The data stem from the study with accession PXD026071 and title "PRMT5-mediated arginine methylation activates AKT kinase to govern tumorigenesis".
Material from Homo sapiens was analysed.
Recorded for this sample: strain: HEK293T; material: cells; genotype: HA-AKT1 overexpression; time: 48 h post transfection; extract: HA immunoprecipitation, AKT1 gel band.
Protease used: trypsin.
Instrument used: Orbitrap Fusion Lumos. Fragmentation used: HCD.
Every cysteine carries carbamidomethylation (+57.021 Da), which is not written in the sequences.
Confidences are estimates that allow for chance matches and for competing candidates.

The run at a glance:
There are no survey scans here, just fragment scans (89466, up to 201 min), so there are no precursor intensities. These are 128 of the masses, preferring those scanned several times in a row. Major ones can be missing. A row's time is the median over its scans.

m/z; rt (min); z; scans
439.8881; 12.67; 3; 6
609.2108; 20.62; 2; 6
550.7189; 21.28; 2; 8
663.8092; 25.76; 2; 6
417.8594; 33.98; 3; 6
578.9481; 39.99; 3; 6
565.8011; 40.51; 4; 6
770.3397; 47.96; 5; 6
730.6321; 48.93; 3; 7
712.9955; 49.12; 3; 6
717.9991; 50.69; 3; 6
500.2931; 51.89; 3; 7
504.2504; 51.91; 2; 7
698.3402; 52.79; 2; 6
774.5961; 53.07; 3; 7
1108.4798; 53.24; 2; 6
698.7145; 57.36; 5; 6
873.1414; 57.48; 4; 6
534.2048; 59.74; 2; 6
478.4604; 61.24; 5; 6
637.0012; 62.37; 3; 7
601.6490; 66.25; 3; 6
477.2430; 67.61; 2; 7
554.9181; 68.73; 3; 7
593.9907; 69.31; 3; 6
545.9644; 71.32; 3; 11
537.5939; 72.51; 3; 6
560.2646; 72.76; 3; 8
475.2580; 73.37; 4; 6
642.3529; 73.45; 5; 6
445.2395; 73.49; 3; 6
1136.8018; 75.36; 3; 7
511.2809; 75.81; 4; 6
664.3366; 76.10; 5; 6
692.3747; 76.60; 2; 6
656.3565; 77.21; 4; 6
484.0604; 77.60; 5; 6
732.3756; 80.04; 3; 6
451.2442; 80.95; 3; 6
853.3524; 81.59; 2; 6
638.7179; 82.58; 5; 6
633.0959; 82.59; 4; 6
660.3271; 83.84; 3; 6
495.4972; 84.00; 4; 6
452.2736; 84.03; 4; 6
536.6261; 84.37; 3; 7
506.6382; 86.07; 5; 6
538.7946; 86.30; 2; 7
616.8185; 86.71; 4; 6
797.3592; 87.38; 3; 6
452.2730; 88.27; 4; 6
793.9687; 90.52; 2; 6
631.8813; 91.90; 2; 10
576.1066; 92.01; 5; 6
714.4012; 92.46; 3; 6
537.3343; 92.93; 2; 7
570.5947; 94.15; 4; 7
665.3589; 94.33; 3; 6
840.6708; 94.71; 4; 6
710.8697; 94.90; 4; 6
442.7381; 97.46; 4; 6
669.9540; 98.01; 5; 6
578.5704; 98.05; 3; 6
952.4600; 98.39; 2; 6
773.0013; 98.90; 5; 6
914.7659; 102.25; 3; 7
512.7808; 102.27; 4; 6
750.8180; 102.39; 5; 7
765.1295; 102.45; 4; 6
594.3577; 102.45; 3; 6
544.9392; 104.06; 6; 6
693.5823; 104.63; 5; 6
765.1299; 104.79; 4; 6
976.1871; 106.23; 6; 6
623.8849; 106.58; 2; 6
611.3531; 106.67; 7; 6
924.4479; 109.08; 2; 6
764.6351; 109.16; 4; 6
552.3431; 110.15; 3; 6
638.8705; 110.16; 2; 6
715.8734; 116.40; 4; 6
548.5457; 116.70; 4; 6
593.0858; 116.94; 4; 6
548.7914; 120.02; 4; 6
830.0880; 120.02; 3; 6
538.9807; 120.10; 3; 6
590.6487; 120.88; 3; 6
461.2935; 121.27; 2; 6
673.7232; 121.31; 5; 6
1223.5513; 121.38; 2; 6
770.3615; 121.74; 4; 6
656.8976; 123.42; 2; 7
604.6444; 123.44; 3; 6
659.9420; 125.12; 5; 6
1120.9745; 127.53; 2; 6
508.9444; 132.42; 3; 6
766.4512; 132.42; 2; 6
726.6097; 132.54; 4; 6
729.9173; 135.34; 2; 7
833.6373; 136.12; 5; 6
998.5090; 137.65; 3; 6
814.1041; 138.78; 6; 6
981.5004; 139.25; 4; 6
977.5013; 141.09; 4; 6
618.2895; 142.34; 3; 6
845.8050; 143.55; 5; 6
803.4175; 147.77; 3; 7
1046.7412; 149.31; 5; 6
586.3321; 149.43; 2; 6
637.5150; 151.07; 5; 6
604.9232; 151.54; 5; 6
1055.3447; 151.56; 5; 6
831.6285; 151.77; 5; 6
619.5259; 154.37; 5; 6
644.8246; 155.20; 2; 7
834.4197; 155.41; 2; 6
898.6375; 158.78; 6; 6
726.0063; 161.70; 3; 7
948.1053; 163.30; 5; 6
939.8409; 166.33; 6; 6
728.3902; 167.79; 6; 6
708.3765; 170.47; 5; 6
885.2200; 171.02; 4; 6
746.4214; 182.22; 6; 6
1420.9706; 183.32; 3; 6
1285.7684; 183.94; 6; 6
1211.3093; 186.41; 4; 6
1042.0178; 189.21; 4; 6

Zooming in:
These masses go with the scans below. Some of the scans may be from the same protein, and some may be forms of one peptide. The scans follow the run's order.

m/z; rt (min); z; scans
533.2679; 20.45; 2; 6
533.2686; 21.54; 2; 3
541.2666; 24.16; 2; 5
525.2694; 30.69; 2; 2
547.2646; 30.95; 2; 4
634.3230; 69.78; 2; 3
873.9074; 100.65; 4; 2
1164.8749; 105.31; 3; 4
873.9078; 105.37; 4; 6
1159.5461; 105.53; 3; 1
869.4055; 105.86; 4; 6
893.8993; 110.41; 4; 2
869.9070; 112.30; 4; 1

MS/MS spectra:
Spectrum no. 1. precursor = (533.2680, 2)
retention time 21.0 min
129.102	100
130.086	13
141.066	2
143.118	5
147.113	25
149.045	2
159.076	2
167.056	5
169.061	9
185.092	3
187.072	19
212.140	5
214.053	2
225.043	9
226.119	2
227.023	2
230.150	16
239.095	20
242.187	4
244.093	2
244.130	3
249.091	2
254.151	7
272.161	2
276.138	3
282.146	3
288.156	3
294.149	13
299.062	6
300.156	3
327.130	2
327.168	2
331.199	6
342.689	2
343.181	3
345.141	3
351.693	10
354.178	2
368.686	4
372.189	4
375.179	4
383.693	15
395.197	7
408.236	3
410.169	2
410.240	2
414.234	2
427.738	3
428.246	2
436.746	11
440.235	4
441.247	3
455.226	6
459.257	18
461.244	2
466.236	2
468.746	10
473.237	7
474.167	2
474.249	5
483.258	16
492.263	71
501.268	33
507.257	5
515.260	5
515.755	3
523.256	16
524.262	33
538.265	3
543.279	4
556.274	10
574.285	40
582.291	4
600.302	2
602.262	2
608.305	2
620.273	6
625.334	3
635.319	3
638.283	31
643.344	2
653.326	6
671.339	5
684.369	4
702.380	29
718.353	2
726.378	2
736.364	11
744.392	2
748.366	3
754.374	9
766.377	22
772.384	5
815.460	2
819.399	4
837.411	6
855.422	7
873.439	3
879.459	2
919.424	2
Candidates: {"EGIKDGATM[Oxidation]K": 0.99}
Peak annotations: 129.102 y_1-H2O | 130.086 y_1-NH3 | 147.113 y_1 | 159.076 a_2 | 169.061 b_2-H2O | 187.072 b_2 | 230.150 y_2-CH4SO | 244.093 int DGA | 272.161 a_3 | 276.138 y_2-H2O | 282.146 b_3-H2O | 294.149 y_2 | 300.156 b_3 | 327.168 b_7-H2O^2 | 331.199 y_3-CH4SO | 345.141 int DGAT | 351.693 y_7-CH4SO^2 | 372.189 int KDGA | 375.179 y_7-NH3^2 | 383.693 y_7^2 | 395.197 y_3 | 408.236 y_8-CH4SO^2 | 410.240 b_4-H2O | 414.234 int GIKD | 436.746 y_9-CH4SO^2 | 440.235 y_8^2 | 459.257 y_5-CH4SO | 466.236 y_4 | 468.746 y_9^2 | 501.268 parent-CH4SO^2 | 523.256 y_5 | 524.262 parent-H2O^2 | 543.279 b_5 | 574.285 y_6-CH4SO | 582.291 b_6-H2O | 600.302 b_6 | 620.273 y_6-H2O | 638.283 y_6 | 643.344 a_7 | 653.326 b_7-H2O | 671.339 b_7 | 702.380 y_7-CH4SO | 744.392 a_8 | 748.366 y_7-H2O | 754.374 b_8-H2O | 766.377 y_7 | 772.384 b_8 | 815.460 y_8-CH4SO | 855.422 b_9-CH4SO | 879.459 y_8 | 919.424 b_9

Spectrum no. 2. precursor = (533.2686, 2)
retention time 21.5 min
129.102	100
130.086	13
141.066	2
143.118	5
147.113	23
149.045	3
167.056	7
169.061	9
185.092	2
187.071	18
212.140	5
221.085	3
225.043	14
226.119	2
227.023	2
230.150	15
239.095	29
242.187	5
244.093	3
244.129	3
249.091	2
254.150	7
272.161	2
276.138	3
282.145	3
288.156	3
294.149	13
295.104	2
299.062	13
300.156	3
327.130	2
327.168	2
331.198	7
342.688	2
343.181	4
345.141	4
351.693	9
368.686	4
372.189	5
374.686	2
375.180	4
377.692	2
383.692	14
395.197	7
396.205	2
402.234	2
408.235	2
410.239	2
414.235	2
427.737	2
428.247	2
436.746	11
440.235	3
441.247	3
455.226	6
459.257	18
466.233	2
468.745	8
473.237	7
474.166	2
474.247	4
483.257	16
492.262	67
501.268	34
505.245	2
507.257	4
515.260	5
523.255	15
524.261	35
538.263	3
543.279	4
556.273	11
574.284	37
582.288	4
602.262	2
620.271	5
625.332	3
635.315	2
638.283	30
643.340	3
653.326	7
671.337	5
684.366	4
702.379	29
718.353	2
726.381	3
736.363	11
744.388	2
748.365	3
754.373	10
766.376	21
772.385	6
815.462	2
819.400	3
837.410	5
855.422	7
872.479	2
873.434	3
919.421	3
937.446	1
The same precursor as scan 1. The peaks in common include that scan's y_3, y_4, y_5, y_6, y_7, y_7^2, y_8^2 and y_9^2.
Candidates: {"EGIKDGATM[Oxidation]K": 0.99}
Peak annotations: 129.102 y_1-H2O | 130.086 y_1-NH3 | 147.113 y_1 | 169.061 b_2-H2O | 187.071 b_2 | 230.150 y_2-CH4SO | 244.093 int DGA | 272.161 a_3 | 276.138 y_2-H2O | 282.145 b_3-H2O | 294.149 y_2 | 300.156 b_3 | 327.168 b_7-H2O^2 | 331.198 y_3-CH4SO | 345.141 int DGAT | 351.693 y_7-CH4SO^2 | 372.189 int KDGA | 374.686 y_7-H2O^2 | 375.180 y_7-NH3^2 | 377.692 b_8-H2O^2 | 383.692 y_7^2 | 395.197 y_3 | 402.234 y_4-CH4SO | 408.235 y_8-CH4SO^2 | 410.239 b_4-H2O | 414.235 int GIKD | 428.247 b_4 | 436.746 y_9-CH4SO^2 | 440.235 y_8^2 | 459.257 y_5-CH4SO | 466.233 y_4 | 468.745 y_9^2 | 501.268 parent-CH4SO^2 | 505.245 y_5-H2O | 523.255 y_5 | 524.261 parent-H2O^2 | 543.279 b_5 | 574.284 y_6-CH4SO | 582.288 b_6-H2O | 620.271 y_6-H2O | 638.283 y_6 | 643.340 a_7 | 653.326 b_7-H2O | 671.337 b_7 | 702.379 y_7-CH4SO | 744.388 a_8 | 748.365 y_7-H2O | 754.373 b_8-H2O | 766.376 y_7 | 772.385 b_8 | 815.462 y_8-CH4SO | 855.422 b_9-CH4SO | 872.479 y_9-CH4SO | 919.421 b_9

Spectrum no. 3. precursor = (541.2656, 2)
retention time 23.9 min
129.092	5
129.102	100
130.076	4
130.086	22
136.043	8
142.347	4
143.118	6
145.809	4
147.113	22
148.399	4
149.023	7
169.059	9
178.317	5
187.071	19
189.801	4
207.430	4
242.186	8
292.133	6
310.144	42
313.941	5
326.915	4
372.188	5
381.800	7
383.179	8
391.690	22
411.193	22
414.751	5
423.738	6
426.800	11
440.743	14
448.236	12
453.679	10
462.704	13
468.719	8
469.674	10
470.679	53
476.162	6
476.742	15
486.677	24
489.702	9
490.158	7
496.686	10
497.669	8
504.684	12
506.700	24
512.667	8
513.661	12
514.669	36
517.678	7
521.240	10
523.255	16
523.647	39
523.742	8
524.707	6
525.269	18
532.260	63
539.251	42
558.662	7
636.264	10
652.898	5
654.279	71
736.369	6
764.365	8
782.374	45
Compared with scan 2, this peptide measures about 15.99 Da heavier. Shared peaks include that scan's b_2 and y_1. Moved by the same mass: scan 2's y_2 to 310.144, y_3 to 411.193, y_5 to 539.251, y_6 to 654.279, y_7 to 782.374.
Candidates: {"EGIKDGATM[Dioxidation]K": 0.90}
Peak annotations: 129.102 y_1-H2O | 130.086 y_1-NH3 | 147.113 y_1 | 169.059 b_2-H2O | 187.071 b_2 | 242.186 int IK | 292.133 y_2-H2O | 310.144 y_2 | 372.188 int KDGA | 383.179 y_7-NH3^2 | 391.690 y_7^2 | 411.193 y_3 | 448.236 y_8^2 | 476.742 y_9^2 | 521.240 y_5-H2O | 525.269 b_5-H2O | 532.260 parent-H2O^2 | 539.251 y_5 | 636.264 y_6-H2O | 654.279 y_6 | 764.365 y_7-H2O | 782.374 y_7

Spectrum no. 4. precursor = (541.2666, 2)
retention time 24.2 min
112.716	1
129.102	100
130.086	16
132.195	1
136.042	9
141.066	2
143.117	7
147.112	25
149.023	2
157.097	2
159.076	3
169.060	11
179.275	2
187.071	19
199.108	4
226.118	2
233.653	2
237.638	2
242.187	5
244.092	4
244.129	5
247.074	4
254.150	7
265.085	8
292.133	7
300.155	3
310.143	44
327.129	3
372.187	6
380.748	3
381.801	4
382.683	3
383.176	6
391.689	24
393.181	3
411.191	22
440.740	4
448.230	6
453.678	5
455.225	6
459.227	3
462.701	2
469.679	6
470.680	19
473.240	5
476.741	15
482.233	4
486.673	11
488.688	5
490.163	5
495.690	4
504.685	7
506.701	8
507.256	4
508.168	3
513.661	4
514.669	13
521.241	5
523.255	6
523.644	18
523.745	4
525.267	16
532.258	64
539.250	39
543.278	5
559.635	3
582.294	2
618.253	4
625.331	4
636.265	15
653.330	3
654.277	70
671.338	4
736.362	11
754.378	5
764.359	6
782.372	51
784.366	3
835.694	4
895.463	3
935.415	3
Same precursor as scan 3 and at about the same time. Recurring here: that scan's y_2, y_3, y_5, y_6, y_7, y_7^2, y_8^2 and y_9^2.
Candidates: {"EGIKDGATM[Dioxidation]K": 0.90}
Peak annotations: 129.102 y_1-H2O | 130.086 y_1-NH3 | 147.112 y_1 | 159.076 a_2 | 169.060 b_2-H2O | 187.071 b_2 | 242.187 int IK | 244.092 int DGA | 244.129 int KD | 247.074 int TM[Dioxidation]-H2O | 265.085 int TM[Dioxidation] | 292.133 y_2-H2O | 300.155 b_3 | 310.143 y_2 | 372.187 int KDGA | 382.683 y_7-H2O^2 | 383.176 y_7-NH3^2 | 391.689 y_7^2 | 393.181 y_3-H2O | 411.191 y_3 | 448.230 y_8^2 | 476.741 y_9^2 | 482.233 y_4 | 521.241 y_5-H2O | 525.267 b_5-H2O | 532.258 parent-H2O^2 | 539.250 y_5 | 543.278 b_5 | 582.294 b_6-H2O | 636.265 y_6-H2O | 653.330 b_7-H2O | 654.277 y_6 | 671.338 b_7 | 754.378 b_8-H2O | 764.359 y_7-H2O | 782.372 y_7 | 895.463 y_8 | 935.415 b_9

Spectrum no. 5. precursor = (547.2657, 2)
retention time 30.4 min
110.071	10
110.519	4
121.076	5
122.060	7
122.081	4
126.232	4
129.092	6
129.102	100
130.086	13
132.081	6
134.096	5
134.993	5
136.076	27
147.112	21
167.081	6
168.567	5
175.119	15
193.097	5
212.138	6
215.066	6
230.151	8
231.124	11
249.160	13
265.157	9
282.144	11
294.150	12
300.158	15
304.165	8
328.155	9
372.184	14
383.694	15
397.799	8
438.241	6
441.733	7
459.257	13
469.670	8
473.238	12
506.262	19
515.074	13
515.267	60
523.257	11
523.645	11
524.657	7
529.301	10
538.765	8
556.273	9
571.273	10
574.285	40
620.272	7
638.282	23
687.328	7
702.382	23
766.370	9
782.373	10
Compared with scan 2, the neutral mass is about 27.99 Da heavier. Shared peaks include that scan's y_1, y_2, y_5, y_6, y_7 and y_7^2. Shifted by that mass: scan 2's b_2 to 215.066, b_3 to 328.155, b_5 to 571.273.
Candidates: {"[Formyl]-EGIKDGATM[Oxidation]K": 0.85}
Peak annotations: 129.102 y_1-H2O | 130.086 y_1-NH3 | 147.112 y_1 | 215.066 b_2 | 230.151 y_2-CH4SO | 294.150 y_2 | 300.158 a_3 | 328.155 b_3 | 383.694 y_7^2 | 438.241 b_4-H2O | 459.257 y_5-CH4SO | 515.267 parent-CH4SO^2 | 523.257 y_5 | 571.273 b_5 | 574.285 y_6-CH4SO | 620.272 y_6-H2O | 638.282 y_6 | 702.382 y_7-CH4SO | 766.370 y_7 | 782.373 b_8-H2O

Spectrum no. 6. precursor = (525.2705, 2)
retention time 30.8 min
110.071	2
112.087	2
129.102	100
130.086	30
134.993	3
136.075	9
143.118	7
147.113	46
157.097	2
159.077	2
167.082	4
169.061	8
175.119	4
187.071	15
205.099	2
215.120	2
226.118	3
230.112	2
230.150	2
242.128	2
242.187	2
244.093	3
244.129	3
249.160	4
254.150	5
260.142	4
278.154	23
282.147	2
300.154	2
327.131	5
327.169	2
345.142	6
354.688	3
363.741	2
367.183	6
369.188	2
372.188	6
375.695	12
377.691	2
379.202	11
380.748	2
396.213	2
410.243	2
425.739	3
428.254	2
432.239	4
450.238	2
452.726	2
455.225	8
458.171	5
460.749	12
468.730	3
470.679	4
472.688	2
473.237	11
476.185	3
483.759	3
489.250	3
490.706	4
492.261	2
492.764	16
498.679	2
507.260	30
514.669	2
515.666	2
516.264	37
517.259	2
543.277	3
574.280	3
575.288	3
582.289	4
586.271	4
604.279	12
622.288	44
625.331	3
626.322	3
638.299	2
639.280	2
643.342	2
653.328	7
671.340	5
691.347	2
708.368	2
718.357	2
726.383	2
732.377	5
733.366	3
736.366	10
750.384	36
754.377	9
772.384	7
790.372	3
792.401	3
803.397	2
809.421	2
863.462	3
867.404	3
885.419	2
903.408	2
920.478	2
Compared with scan 1, the neutral mass is about 16.00 Da lighter. Shared peaks include scan 1's b_2, b_3, b_5, b_7, b_8 and y_1. Shifted by that mass: scan 1's y_2 to 278.154, y_3 to 379.202, y_4 to 450.238, y_5 to 507.260, y_6 to 622.288.
Candidates: {"EGIKDGATMK": 0.99}
Peak annotations: 129.102 y_1-H2O | 130.086 y_1-NH3 | 147.113 y_1 | 159.077 a_2 | 169.061 b_2-H2O | 187.071 b_2 | 230.112 int GAT | 242.187 int IK | 244.093 int DGA | 244.129 int KD | 260.142 y_2-H2O | 278.154 y_2 | 282.147 b_3-H2O | 300.154 b_3 | 327.169 b_7-H2O^2 | 345.142 int DGAT | 367.183 y_7-NH3^2 | 372.188 int KDGA | 375.695 y_7^2 | 377.691 b_8-H2O^2 | 379.202 y_3 | 410.243 b_4-H2O | 428.254 b_4 | 432.239 y_8^2 | 450.238 y_4 | 460.749 y_9^2 | 489.250 y_5-H2O | 507.260 y_5 | 516.264 parent-H2O^2 | 543.277 b_5 | 582.289 b_6-H2O | 604.279 y_6-H2O | 622.288 y_6 | 643.342 a_7 | 653.328 b_7-H2O | 671.340 b_7 | 732.377 y_7-H2O | 750.384 y_7 | 754.377 b_8-H2O | 772.384 b_8 | 863.462 y_8 | 885.419 b_9-H2O | 920.478 y_9

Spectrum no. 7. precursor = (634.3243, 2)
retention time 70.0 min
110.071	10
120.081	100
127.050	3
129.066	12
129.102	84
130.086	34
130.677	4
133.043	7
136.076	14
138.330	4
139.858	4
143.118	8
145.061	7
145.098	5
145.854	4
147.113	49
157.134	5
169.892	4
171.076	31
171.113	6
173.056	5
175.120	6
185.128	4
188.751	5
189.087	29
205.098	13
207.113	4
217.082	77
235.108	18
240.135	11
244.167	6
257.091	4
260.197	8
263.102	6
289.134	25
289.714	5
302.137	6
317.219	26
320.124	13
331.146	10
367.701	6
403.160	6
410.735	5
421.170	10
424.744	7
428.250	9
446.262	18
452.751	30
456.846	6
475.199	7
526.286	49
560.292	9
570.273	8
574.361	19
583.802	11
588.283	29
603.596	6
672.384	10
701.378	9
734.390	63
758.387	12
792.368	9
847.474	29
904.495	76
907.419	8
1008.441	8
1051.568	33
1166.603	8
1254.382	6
Candidates: {"TDFGLCKEGIK": 0.99}
Peak annotations: 120.081 immonium F | 129.102 y_1-H2O | 130.086 y_1-NH3 | 133.043 immonium C(cam) | 143.118 int GL-CO | 147.113 y_1 | 171.113 int GL | 189.087 a_2 | 205.098 int FG | 217.082 b_2 | 235.108 int DF-CO | 260.197 y_2 | 263.102 int DF | 289.134 int CK | 317.219 y_3 | 320.124 int DFG | 331.146 int GLC | 367.701 y_6^2 | 403.160 b_4-H2O | 421.170 b_4 | 428.250 y_4-H2O | 446.262 y_4 | 452.751 y_8^2 | 475.199 int CKEG | 526.286 y_9^2 | 574.361 y_5 | 583.802 y_10^2 | 734.390 y_6 | 847.474 y_7 | 904.495 y_8 | 1008.441 b_9 | 1051.568 y_9 | 1166.603 y_10

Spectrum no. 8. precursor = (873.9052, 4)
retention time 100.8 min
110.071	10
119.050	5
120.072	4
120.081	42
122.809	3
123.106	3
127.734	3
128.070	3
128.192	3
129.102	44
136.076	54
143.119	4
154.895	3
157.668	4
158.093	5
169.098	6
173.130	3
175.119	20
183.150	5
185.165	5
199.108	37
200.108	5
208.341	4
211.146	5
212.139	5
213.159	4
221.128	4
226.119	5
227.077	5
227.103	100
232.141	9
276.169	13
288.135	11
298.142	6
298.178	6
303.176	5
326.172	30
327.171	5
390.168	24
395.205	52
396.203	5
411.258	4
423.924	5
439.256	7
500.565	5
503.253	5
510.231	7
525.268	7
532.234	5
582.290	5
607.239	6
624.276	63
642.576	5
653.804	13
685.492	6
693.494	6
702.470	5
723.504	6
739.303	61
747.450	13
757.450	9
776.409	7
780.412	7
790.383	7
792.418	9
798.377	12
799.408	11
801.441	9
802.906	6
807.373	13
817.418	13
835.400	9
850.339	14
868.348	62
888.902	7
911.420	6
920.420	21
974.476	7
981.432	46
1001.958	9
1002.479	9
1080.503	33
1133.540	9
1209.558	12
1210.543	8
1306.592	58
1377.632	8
Candidates: {"EGIKDGATM[Oxidation]KTFCGTPEYLAPEVLEDNDYGR": 0.99}
Peak annotations: 120.081 immonium F | 136.076 immonium Y | 158.093 y_1-NH3 | 169.098 int AP | 175.119 y_1 | 185.165 int VL-CO | 199.108 int TP | 213.159 int VL | 227.103 int PE | 232.141 y_2 | 298.142 int APE | 326.172 int PEV | 327.171 b_7-H2O^2 | 390.168 int PEY | 395.205 y_3 | 439.256 int PEVL | 503.253 int PEYL | 510.231 y_4 | 525.268 b_5-H2O | 532.234 y_9-NH3^2 | 582.290 b_6-H2O | 624.276 y_5 | 653.804 y_11^2 | 739.303 y_6 | 807.373 b_15^2 | 850.339 y_7-H2O | 868.348 y_7 | 911.420 b_17-H2O^2 | 920.420 b_17^2 | 981.432 y_8 | 1001.958 b_18^2 | 1080.503 y_9 | 1133.540 b_21-H2O^2 | 1306.592 y_11 | 1377.632 y_12

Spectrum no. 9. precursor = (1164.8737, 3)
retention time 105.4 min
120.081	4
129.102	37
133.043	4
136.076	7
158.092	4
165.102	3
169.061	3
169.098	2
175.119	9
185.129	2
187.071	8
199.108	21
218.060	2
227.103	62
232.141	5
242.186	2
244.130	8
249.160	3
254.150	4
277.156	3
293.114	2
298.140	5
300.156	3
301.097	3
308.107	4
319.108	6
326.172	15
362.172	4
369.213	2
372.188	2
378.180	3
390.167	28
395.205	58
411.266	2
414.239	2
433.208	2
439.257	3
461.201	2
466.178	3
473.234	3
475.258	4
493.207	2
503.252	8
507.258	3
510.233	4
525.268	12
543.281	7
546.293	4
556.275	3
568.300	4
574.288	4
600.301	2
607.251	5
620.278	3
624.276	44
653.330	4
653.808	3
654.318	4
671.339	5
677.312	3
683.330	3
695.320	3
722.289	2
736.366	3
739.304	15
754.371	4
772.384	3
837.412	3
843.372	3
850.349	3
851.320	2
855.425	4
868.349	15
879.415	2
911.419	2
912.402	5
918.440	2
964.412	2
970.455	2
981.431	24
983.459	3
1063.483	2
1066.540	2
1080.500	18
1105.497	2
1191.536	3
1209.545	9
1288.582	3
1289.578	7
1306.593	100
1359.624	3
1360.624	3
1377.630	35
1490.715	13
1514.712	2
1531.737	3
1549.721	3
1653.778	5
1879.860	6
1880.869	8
The same neutral mass as scan 8, at another charge, but 5 min later. Shared peaks include that scan's y_5, y_6, y_7, y_8, y_9, y_11, y_11^2 and y_12.
Candidates: {"EGIKDGATM[Oxidation]KTFCGTPEYLAPEVLEDNDYGR": 0.99}
Peak annotations: 120.081 immonium F | 133.043 immonium C(cam) | 136.076 immonium Y | 158.092 y_1-NH3 | 169.061 b_2-H2O | 169.098 int AP | 175.119 y_1 | 185.129 int LA | 187.071 b_2 | 199.108 int TP | 218.060 int CG | 227.103 int PE | 232.141 y_2 | 242.186 int IK | 244.130 int KD | 249.160 int YL-CO | 277.156 int YL | 293.114 int EY | 298.140 int APE | 300.156 b_3 | 301.097 int CGT-H2O | 308.107 int FC | 319.108 int CGT | 326.172 int PEV | 372.188 int KDGA | 378.180 y_3-NH3 | 390.167 int PEY | 395.205 y_3 | 414.239 int GIKD | 439.257 int PEVL | 466.178 int TFCG | 493.207 y_4-NH3 | 503.252 int PEYL | 510.233 y_4 | 525.268 b_5-H2O | 543.281 b_5 | 568.300 int PEVLE | 574.288 int PEYLA | 600.301 b_6 | 607.251 y_5-NH3 | 624.276 y_5 | 653.330 b_7-H2O | 653.808 y_11^2 | 654.318 b_7-NH3 | 671.339 b_7 | 683.330 int PEVLED | 739.304 y_6 | 754.371 b_8-H2O | 772.384 b_8 | 851.320 y_7-NH3 | 855.425 b_9-CH4SO | 868.349 y_7 | 911.419 b_17-H2O^2 | 964.412 y_8-NH3 | 981.431 y_8 | 1063.483 y_9-NH3 | 1080.500 y_9 | 1191.536 y_10-H2O | 1209.545 y_10 | 1288.582 y_11-H2O | 1289.578 y_11-NH3 | 1306.593 y_11 | 1359.624 y_12-H2O | 1360.624 y_12-H2O isotope | 1377.630 y_12 | 1490.715 y_13 | 1549.721 b_28^2 | 1653.778 y_14 | 1879.860 y_16 | 1880.869 y_16 isotope

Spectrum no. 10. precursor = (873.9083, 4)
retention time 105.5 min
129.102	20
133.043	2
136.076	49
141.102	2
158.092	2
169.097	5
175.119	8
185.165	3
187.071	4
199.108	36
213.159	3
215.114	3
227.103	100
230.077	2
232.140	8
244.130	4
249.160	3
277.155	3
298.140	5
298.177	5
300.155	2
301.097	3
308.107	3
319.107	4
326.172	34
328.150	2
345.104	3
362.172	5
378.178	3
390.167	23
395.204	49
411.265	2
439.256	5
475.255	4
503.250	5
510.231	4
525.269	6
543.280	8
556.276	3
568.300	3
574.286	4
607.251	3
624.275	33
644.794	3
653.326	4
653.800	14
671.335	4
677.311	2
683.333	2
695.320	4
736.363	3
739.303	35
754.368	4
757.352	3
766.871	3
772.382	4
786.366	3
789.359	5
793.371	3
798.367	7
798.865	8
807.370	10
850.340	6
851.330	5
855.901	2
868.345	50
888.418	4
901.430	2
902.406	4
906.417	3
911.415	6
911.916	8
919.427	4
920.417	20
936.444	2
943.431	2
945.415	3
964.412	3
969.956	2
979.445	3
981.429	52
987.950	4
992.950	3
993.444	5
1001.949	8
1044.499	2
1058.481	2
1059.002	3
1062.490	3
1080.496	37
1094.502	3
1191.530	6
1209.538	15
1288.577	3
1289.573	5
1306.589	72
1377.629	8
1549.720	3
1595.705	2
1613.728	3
The same neutral mass as scan 9, at another charge and at about the same time. The peaks in common include scan 9's y_6, y_7, y_8, y_9, y_10, y_11, y_11^2 and y_12.
Candidates: {"EGIKDGATM[Oxidation]KTFCGTPEYLAPEVLEDNDYGR": 0.99}
Peak annotations: 133.043 immonium C(cam) | 136.076 immonium Y | 141.102 int AP-CO | 158.092 y_1-NH3 | 169.097 int AP | 175.119 y_1 | 185.165 int VL-CO | 187.071 b_2 | 199.108 int TP | 213.159 int VL | 215.114 y_2-NH3 | 227.103 int PE | 230.077 int DN | 232.140 y_2 | 244.130 int KD | 249.160 int YL-CO | 277.155 int YL | 298.140 int APE | 300.155 b_3 | 301.097 int CGT-H2O | 308.107 int FC | 319.107 int CGT | 326.172 int PEV | 328.150 int TPE | 345.104 int DND | 378.178 y_3-NH3 | 390.167 int PEY | 395.204 y_3 | 439.256 int PEVL | 503.250 int PEYL | 510.231 y_4 | 525.269 b_5-H2O | 543.280 b_5 | 568.300 int PEVLE | 574.286 int PEYLA | 607.251 y_5-NH3 | 624.275 y_5 | 644.794 y_11-H2O^2 | 653.326 b_7-H2O | 653.800 y_11^2 | 671.335 b_7 | 739.303 y_6 | 754.368 b_8-H2O | 772.382 b_8 | 798.367 b_15-H2O^2 | 798.865 b_15-H2O^2 isotope | 807.370 b_15^2 | 850.340 y_7-H2O | 855.901 b_16^2 | 868.345 y_7 | 911.415 b_17-H2O^2 | 911.916 b_17-H2O^2 isotope | 919.427 b_9 | 920.417 b_17^2 | 981.429 y_8 | 992.950 b_18-H2O^2 | 993.444 b_18-NH3^2 | 1001.949 b_18^2 | 1058.481 b_19^2 | 1062.490 y_9-H2O | 1080.496 y_9 | 1191.530 y_10-H2O | 1209.538 y_10 | 1288.577 y_11-H2O | 1289.573 y_11-NH3 | 1306.589 y_11 | 1377.629 y_12 | 1613.728 b_15

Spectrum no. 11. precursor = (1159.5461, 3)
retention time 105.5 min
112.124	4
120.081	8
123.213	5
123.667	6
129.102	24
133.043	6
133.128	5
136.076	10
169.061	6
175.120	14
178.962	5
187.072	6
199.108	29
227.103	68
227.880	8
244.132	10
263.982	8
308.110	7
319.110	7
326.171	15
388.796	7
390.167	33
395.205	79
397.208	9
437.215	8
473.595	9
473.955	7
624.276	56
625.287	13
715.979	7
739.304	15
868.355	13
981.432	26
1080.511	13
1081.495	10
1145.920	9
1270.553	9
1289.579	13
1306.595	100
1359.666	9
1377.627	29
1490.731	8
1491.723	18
Compared with scan 8, the neutral mass is about 15.98 Da lighter. Shared peaks include that scan's y_3, y_5, y_6, y_7, y_8, y_9, y_11 and y_12.
Candidates: {"EGIKDGATMKTFCGTPEYLAPEVLEDNDYGR": 0.90}
Peak annotations: 120.081 immonium F | 133.043 immonium C(cam) | 136.076 immonium Y | 169.061 b_2-H2O | 175.120 y_1 | 187.072 b_2 | 199.108 int TP | 227.103 int PE | 244.132 int KD | 308.110 int FC | 319.110 int CGT | 326.171 int PEV | 390.167 int PEY | 395.205 y_3 | 397.208 int APEV | 624.276 y_5 | 739.304 y_6 | 868.355 y_7 | 981.432 y_8 | 1080.511 y_9 | 1289.579 y_11-NH3 | 1306.595 y_11 | 1377.627 y_12 | 1490.731 y_13

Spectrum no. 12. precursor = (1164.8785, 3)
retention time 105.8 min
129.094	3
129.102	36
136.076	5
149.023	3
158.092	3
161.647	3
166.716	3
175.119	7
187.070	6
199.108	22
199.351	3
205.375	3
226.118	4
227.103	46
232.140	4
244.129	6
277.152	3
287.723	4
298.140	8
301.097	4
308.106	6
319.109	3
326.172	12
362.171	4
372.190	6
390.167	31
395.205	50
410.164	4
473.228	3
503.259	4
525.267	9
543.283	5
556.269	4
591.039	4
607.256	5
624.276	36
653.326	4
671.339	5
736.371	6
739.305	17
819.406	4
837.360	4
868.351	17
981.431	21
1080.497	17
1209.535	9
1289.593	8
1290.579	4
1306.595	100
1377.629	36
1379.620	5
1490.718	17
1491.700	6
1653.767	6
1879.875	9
The same neutral mass as scan 10, at another charge and at about the same time. Shared peaks include that scan's y_5, y_6, y_7, y_8, y_9, y_10, y_11 and y_12.
Candidates: {"EGIKDGATM[Oxidation]KTFCGTPEYLAPEVLEDNDYGR": 0.99}
Peak annotations: 136.076 immonium Y | 158.092 y_1-NH3 | 175.119 y_1 | 187.070 b_2 | 199.108 int TP | 227.103 int PE | 232.140 y_2 | 244.129 int KD | 298.140 int APE | 301.097 int CGT-H2O | 308.106 int FC | 319.109 int CGT | 326.172 int PEV | 372.190 int KDGA | 390.167 int PEY | 395.205 y_3 | 525.267 b_5-H2O | 543.283 b_5 | 607.256 y_5-NH3 | 624.276 y_5 | 653.326 b_7-H2O | 671.339 b_7 | 739.305 y_6 | 868.351 y_7 | 981.431 y_8 | 1080.497 y_9 | 1209.535 y_10 | 1306.595 y_11 | 1377.629 y_12 | 1490.718 y_13 | 1653.767 y_14 | 1879.875 y_16

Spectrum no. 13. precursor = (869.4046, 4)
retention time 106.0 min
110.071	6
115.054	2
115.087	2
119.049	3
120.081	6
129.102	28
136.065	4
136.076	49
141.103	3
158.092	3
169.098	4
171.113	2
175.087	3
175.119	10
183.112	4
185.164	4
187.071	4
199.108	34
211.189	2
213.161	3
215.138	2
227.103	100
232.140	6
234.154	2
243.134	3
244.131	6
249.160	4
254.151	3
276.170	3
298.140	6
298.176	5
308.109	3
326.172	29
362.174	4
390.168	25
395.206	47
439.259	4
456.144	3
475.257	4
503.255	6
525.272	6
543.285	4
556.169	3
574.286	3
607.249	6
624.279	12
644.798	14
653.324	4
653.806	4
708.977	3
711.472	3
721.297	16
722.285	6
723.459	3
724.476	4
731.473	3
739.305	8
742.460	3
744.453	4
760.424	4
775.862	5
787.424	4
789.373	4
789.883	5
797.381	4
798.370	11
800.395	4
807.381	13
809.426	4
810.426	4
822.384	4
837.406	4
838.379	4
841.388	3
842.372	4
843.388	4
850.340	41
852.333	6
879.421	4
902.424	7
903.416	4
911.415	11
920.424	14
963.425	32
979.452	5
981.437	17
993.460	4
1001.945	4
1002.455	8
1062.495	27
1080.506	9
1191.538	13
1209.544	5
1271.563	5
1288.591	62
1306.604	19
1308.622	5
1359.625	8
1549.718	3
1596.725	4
Candidates: unidentified

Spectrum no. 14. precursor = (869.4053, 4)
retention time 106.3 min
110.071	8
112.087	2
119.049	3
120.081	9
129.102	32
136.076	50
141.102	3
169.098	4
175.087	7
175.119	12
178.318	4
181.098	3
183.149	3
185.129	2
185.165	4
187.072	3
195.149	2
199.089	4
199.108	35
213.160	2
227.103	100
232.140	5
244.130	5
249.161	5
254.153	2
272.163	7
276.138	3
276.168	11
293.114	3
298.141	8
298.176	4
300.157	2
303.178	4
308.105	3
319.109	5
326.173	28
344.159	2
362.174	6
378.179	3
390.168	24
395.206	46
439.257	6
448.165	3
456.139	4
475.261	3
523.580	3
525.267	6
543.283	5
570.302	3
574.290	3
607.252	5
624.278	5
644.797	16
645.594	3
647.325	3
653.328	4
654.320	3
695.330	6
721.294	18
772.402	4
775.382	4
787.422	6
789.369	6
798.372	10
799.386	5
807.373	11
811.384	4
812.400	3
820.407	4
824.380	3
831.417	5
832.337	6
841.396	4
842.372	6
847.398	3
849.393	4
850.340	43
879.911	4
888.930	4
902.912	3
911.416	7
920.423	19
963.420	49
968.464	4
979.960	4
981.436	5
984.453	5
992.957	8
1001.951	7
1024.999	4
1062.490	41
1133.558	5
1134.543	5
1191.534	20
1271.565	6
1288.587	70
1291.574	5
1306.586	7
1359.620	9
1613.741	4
Candidates: unidentified

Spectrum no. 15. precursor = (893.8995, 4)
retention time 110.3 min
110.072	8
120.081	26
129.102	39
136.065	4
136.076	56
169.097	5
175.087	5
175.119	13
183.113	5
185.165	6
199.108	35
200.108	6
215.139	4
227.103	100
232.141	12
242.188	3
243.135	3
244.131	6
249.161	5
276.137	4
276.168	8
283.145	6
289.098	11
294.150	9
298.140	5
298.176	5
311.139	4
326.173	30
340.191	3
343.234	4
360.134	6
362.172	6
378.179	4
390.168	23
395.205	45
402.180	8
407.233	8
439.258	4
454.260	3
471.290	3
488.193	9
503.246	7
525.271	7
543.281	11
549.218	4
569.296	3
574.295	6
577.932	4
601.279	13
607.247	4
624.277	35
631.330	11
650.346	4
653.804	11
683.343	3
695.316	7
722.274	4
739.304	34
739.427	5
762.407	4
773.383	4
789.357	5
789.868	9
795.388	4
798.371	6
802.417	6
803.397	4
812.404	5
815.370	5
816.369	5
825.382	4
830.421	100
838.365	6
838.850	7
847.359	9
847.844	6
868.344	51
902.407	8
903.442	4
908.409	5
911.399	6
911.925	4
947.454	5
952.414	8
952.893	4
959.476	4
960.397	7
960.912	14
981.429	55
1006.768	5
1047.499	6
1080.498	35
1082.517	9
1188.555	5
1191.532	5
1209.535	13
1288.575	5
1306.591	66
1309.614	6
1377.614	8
Candidates: {"EGIKDGAT[Phospho]M[Oxidation]KTFCGTPEYLAPEVLEDNDYGR": 0.35, "EGIKDGATM[Oxidation]KTFCGT[Phospho]PEYLAPEVLEDNDYGR": 0.25, "EGIKDGATM[Oxidation]KT[Phospho]FCGTPEYLAPEVLEDNDYGR": 0.25}
The doubt is over which residue is modified.
Peak annotations for the first candidate: 120.081 immonium F | 136.076 immonium Y | 169.097 int AP | 175.119 y_1 | 199.108 int TP | 215.139 int LE-CO | 227.103 int PE | 232.141 y_2 | 242.188 int IK | 243.135 int LE | 244.131 int KD | 276.137 int M[Oxidation]K | 298.140 int APE | 326.173 int PEV | 378.179 y_3-NH3 | 390.168 int PEY | 395.205 y_3 | 439.258 int PEVL | 525.271 b_5-H2O | 543.281 b_5 | 607.247 y_5-NH3 | 624.277 y_5 | 653.804 y_11^2 | 722.274 y_6-NH3 | 739.304 y_6 | 798.371 b_15-H3PO4^2 | 838.850 b_15-NH3^2 | 847.359 b_15^2 | 868.344 y_7 | 902.407 b_24^3 | 911.399 b_17-H3PO4^2 | 960.397 b_17^2 | 981.429 y_8 | 1080.498 y_9 | 1191.532 y_10-H2O | 1209.535 y_10 | 1288.575 y_11-H2O | 1306.591 y_11 | 1377.614 y_12

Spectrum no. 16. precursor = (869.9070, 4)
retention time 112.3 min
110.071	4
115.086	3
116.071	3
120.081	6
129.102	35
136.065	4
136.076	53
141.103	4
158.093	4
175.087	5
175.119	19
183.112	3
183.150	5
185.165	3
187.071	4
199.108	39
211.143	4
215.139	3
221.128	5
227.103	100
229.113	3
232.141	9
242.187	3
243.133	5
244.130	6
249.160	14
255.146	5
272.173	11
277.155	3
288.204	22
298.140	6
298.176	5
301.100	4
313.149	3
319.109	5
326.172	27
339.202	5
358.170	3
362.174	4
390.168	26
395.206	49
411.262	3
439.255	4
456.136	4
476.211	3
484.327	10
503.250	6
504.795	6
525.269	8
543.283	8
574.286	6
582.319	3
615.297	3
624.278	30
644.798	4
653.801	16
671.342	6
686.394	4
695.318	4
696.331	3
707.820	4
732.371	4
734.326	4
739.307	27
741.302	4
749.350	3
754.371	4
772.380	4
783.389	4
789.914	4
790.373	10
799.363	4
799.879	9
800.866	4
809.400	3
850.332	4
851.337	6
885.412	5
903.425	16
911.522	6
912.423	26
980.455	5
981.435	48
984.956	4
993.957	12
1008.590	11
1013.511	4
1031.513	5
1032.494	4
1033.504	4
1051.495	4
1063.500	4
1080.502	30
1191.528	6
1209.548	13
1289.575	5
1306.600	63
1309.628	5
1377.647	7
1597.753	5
The same neutral mass as scan 11, in a different charge state, but 7 min later. Recurring here: scan 11's y_1, y_3, y_5, y_6, y_8, y_9, y_11 and y_12.
Candidates: {"EGIKDGATMKTFCGTPEYLAPEVLEDNDYGR": 0.99}
Peak annotations: 120.081 immonium F | 136.076 immonium Y | 158.093 y_1-NH3 | 175.119 y_1 | 187.071 b_2 | 199.108 int TP | 215.139 int LE-CO | 227.103 int PE | 232.141 y_2 | 242.187 int IK | 243.133 int LE | 244.130 int KD | 249.160 int YL-CO | 277.155 int YL | 298.140 int APE | 301.100 int CGT-H2O | 319.109 int CGT | 326.172 int PEV | 390.168 int PEY | 395.206 y_3 | 439.255 int PEVL | 503.250 int PEYL | 525.269 b_5-H2O | 543.283 b_5 | 624.278 y_5 | 644.798 y_11-H2O^2 | 653.801 y_11^2 | 671.342 b_7 | 739.307 y_6 | 754.371 b_8-H2O | 772.380 b_8 | 790.373 b_15-H2O^2 | 799.363 b_15^2 | 850.332 y_7-H2O | 851.337 y_7-NH3 | 885.412 b_9-H2O | 903.425 b_9 | 912.423 b_17^2 | 981.435 y_8 | 984.956 b_18-H2O^2 | 993.957 b_18^2 | 1013.511 b_10-H2O | 1031.513 b_10 | 1080.502 y_9 | 1191.528 y_10-H2O | 1209.548 y_10 | 1289.575 y_11-NH3 | 1306.600 y_11 | 1377.647 y_12 | 1597.753 b_15

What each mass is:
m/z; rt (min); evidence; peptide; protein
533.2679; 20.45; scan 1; EGIKDGATM[Oxidation]K; AKT1
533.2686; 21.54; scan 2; EGIKDGATM[Oxidation]K; AKT1
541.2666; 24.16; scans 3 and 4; EGIKDGATM[Dioxidation]K; AKT1
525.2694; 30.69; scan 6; EGIKDGATMK; AKT1
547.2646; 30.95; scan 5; [Formyl]-EGIKDGATM[Oxidation]K; AKT1
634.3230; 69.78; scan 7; TDFGLCKEGIK; AKT1
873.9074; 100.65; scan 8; EGIKDGATM[Oxidation]KTFCGTPEYLAPEVLEDNDYGR; AKT1
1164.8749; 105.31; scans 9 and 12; EGIKDGATM[Oxidation]KTFCGTPEYLAPEVLEDNDYGR; AKT1
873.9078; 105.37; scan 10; EGIKDGATM[Oxidation]KTFCGTPEYLAPEVLEDNDYGR; AKT1
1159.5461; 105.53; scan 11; EGIKDGATMKTFCGTPEYLAPEVLEDNDYGR; AKT1
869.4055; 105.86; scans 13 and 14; unassigned; -
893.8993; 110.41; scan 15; EGIKDGAT[Phospho]M[Oxidation]KTFCGTPEYLAPEVLEDNDYGR (site uncertain); AKT1
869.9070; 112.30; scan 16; EGIKDGATMKTFCGTPEYLAPEVLEDNDYGR; AKT1

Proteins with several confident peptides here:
- Scans 1, 2, 3, 4, 5, 6, 7, 8, 9, 10, 11, 12, 15 and 16: 3 peptides of RAC-alpha serine/threonine-protein kinase (AKT1, P31749). These scans cover residues 291-328 of its 480 residues.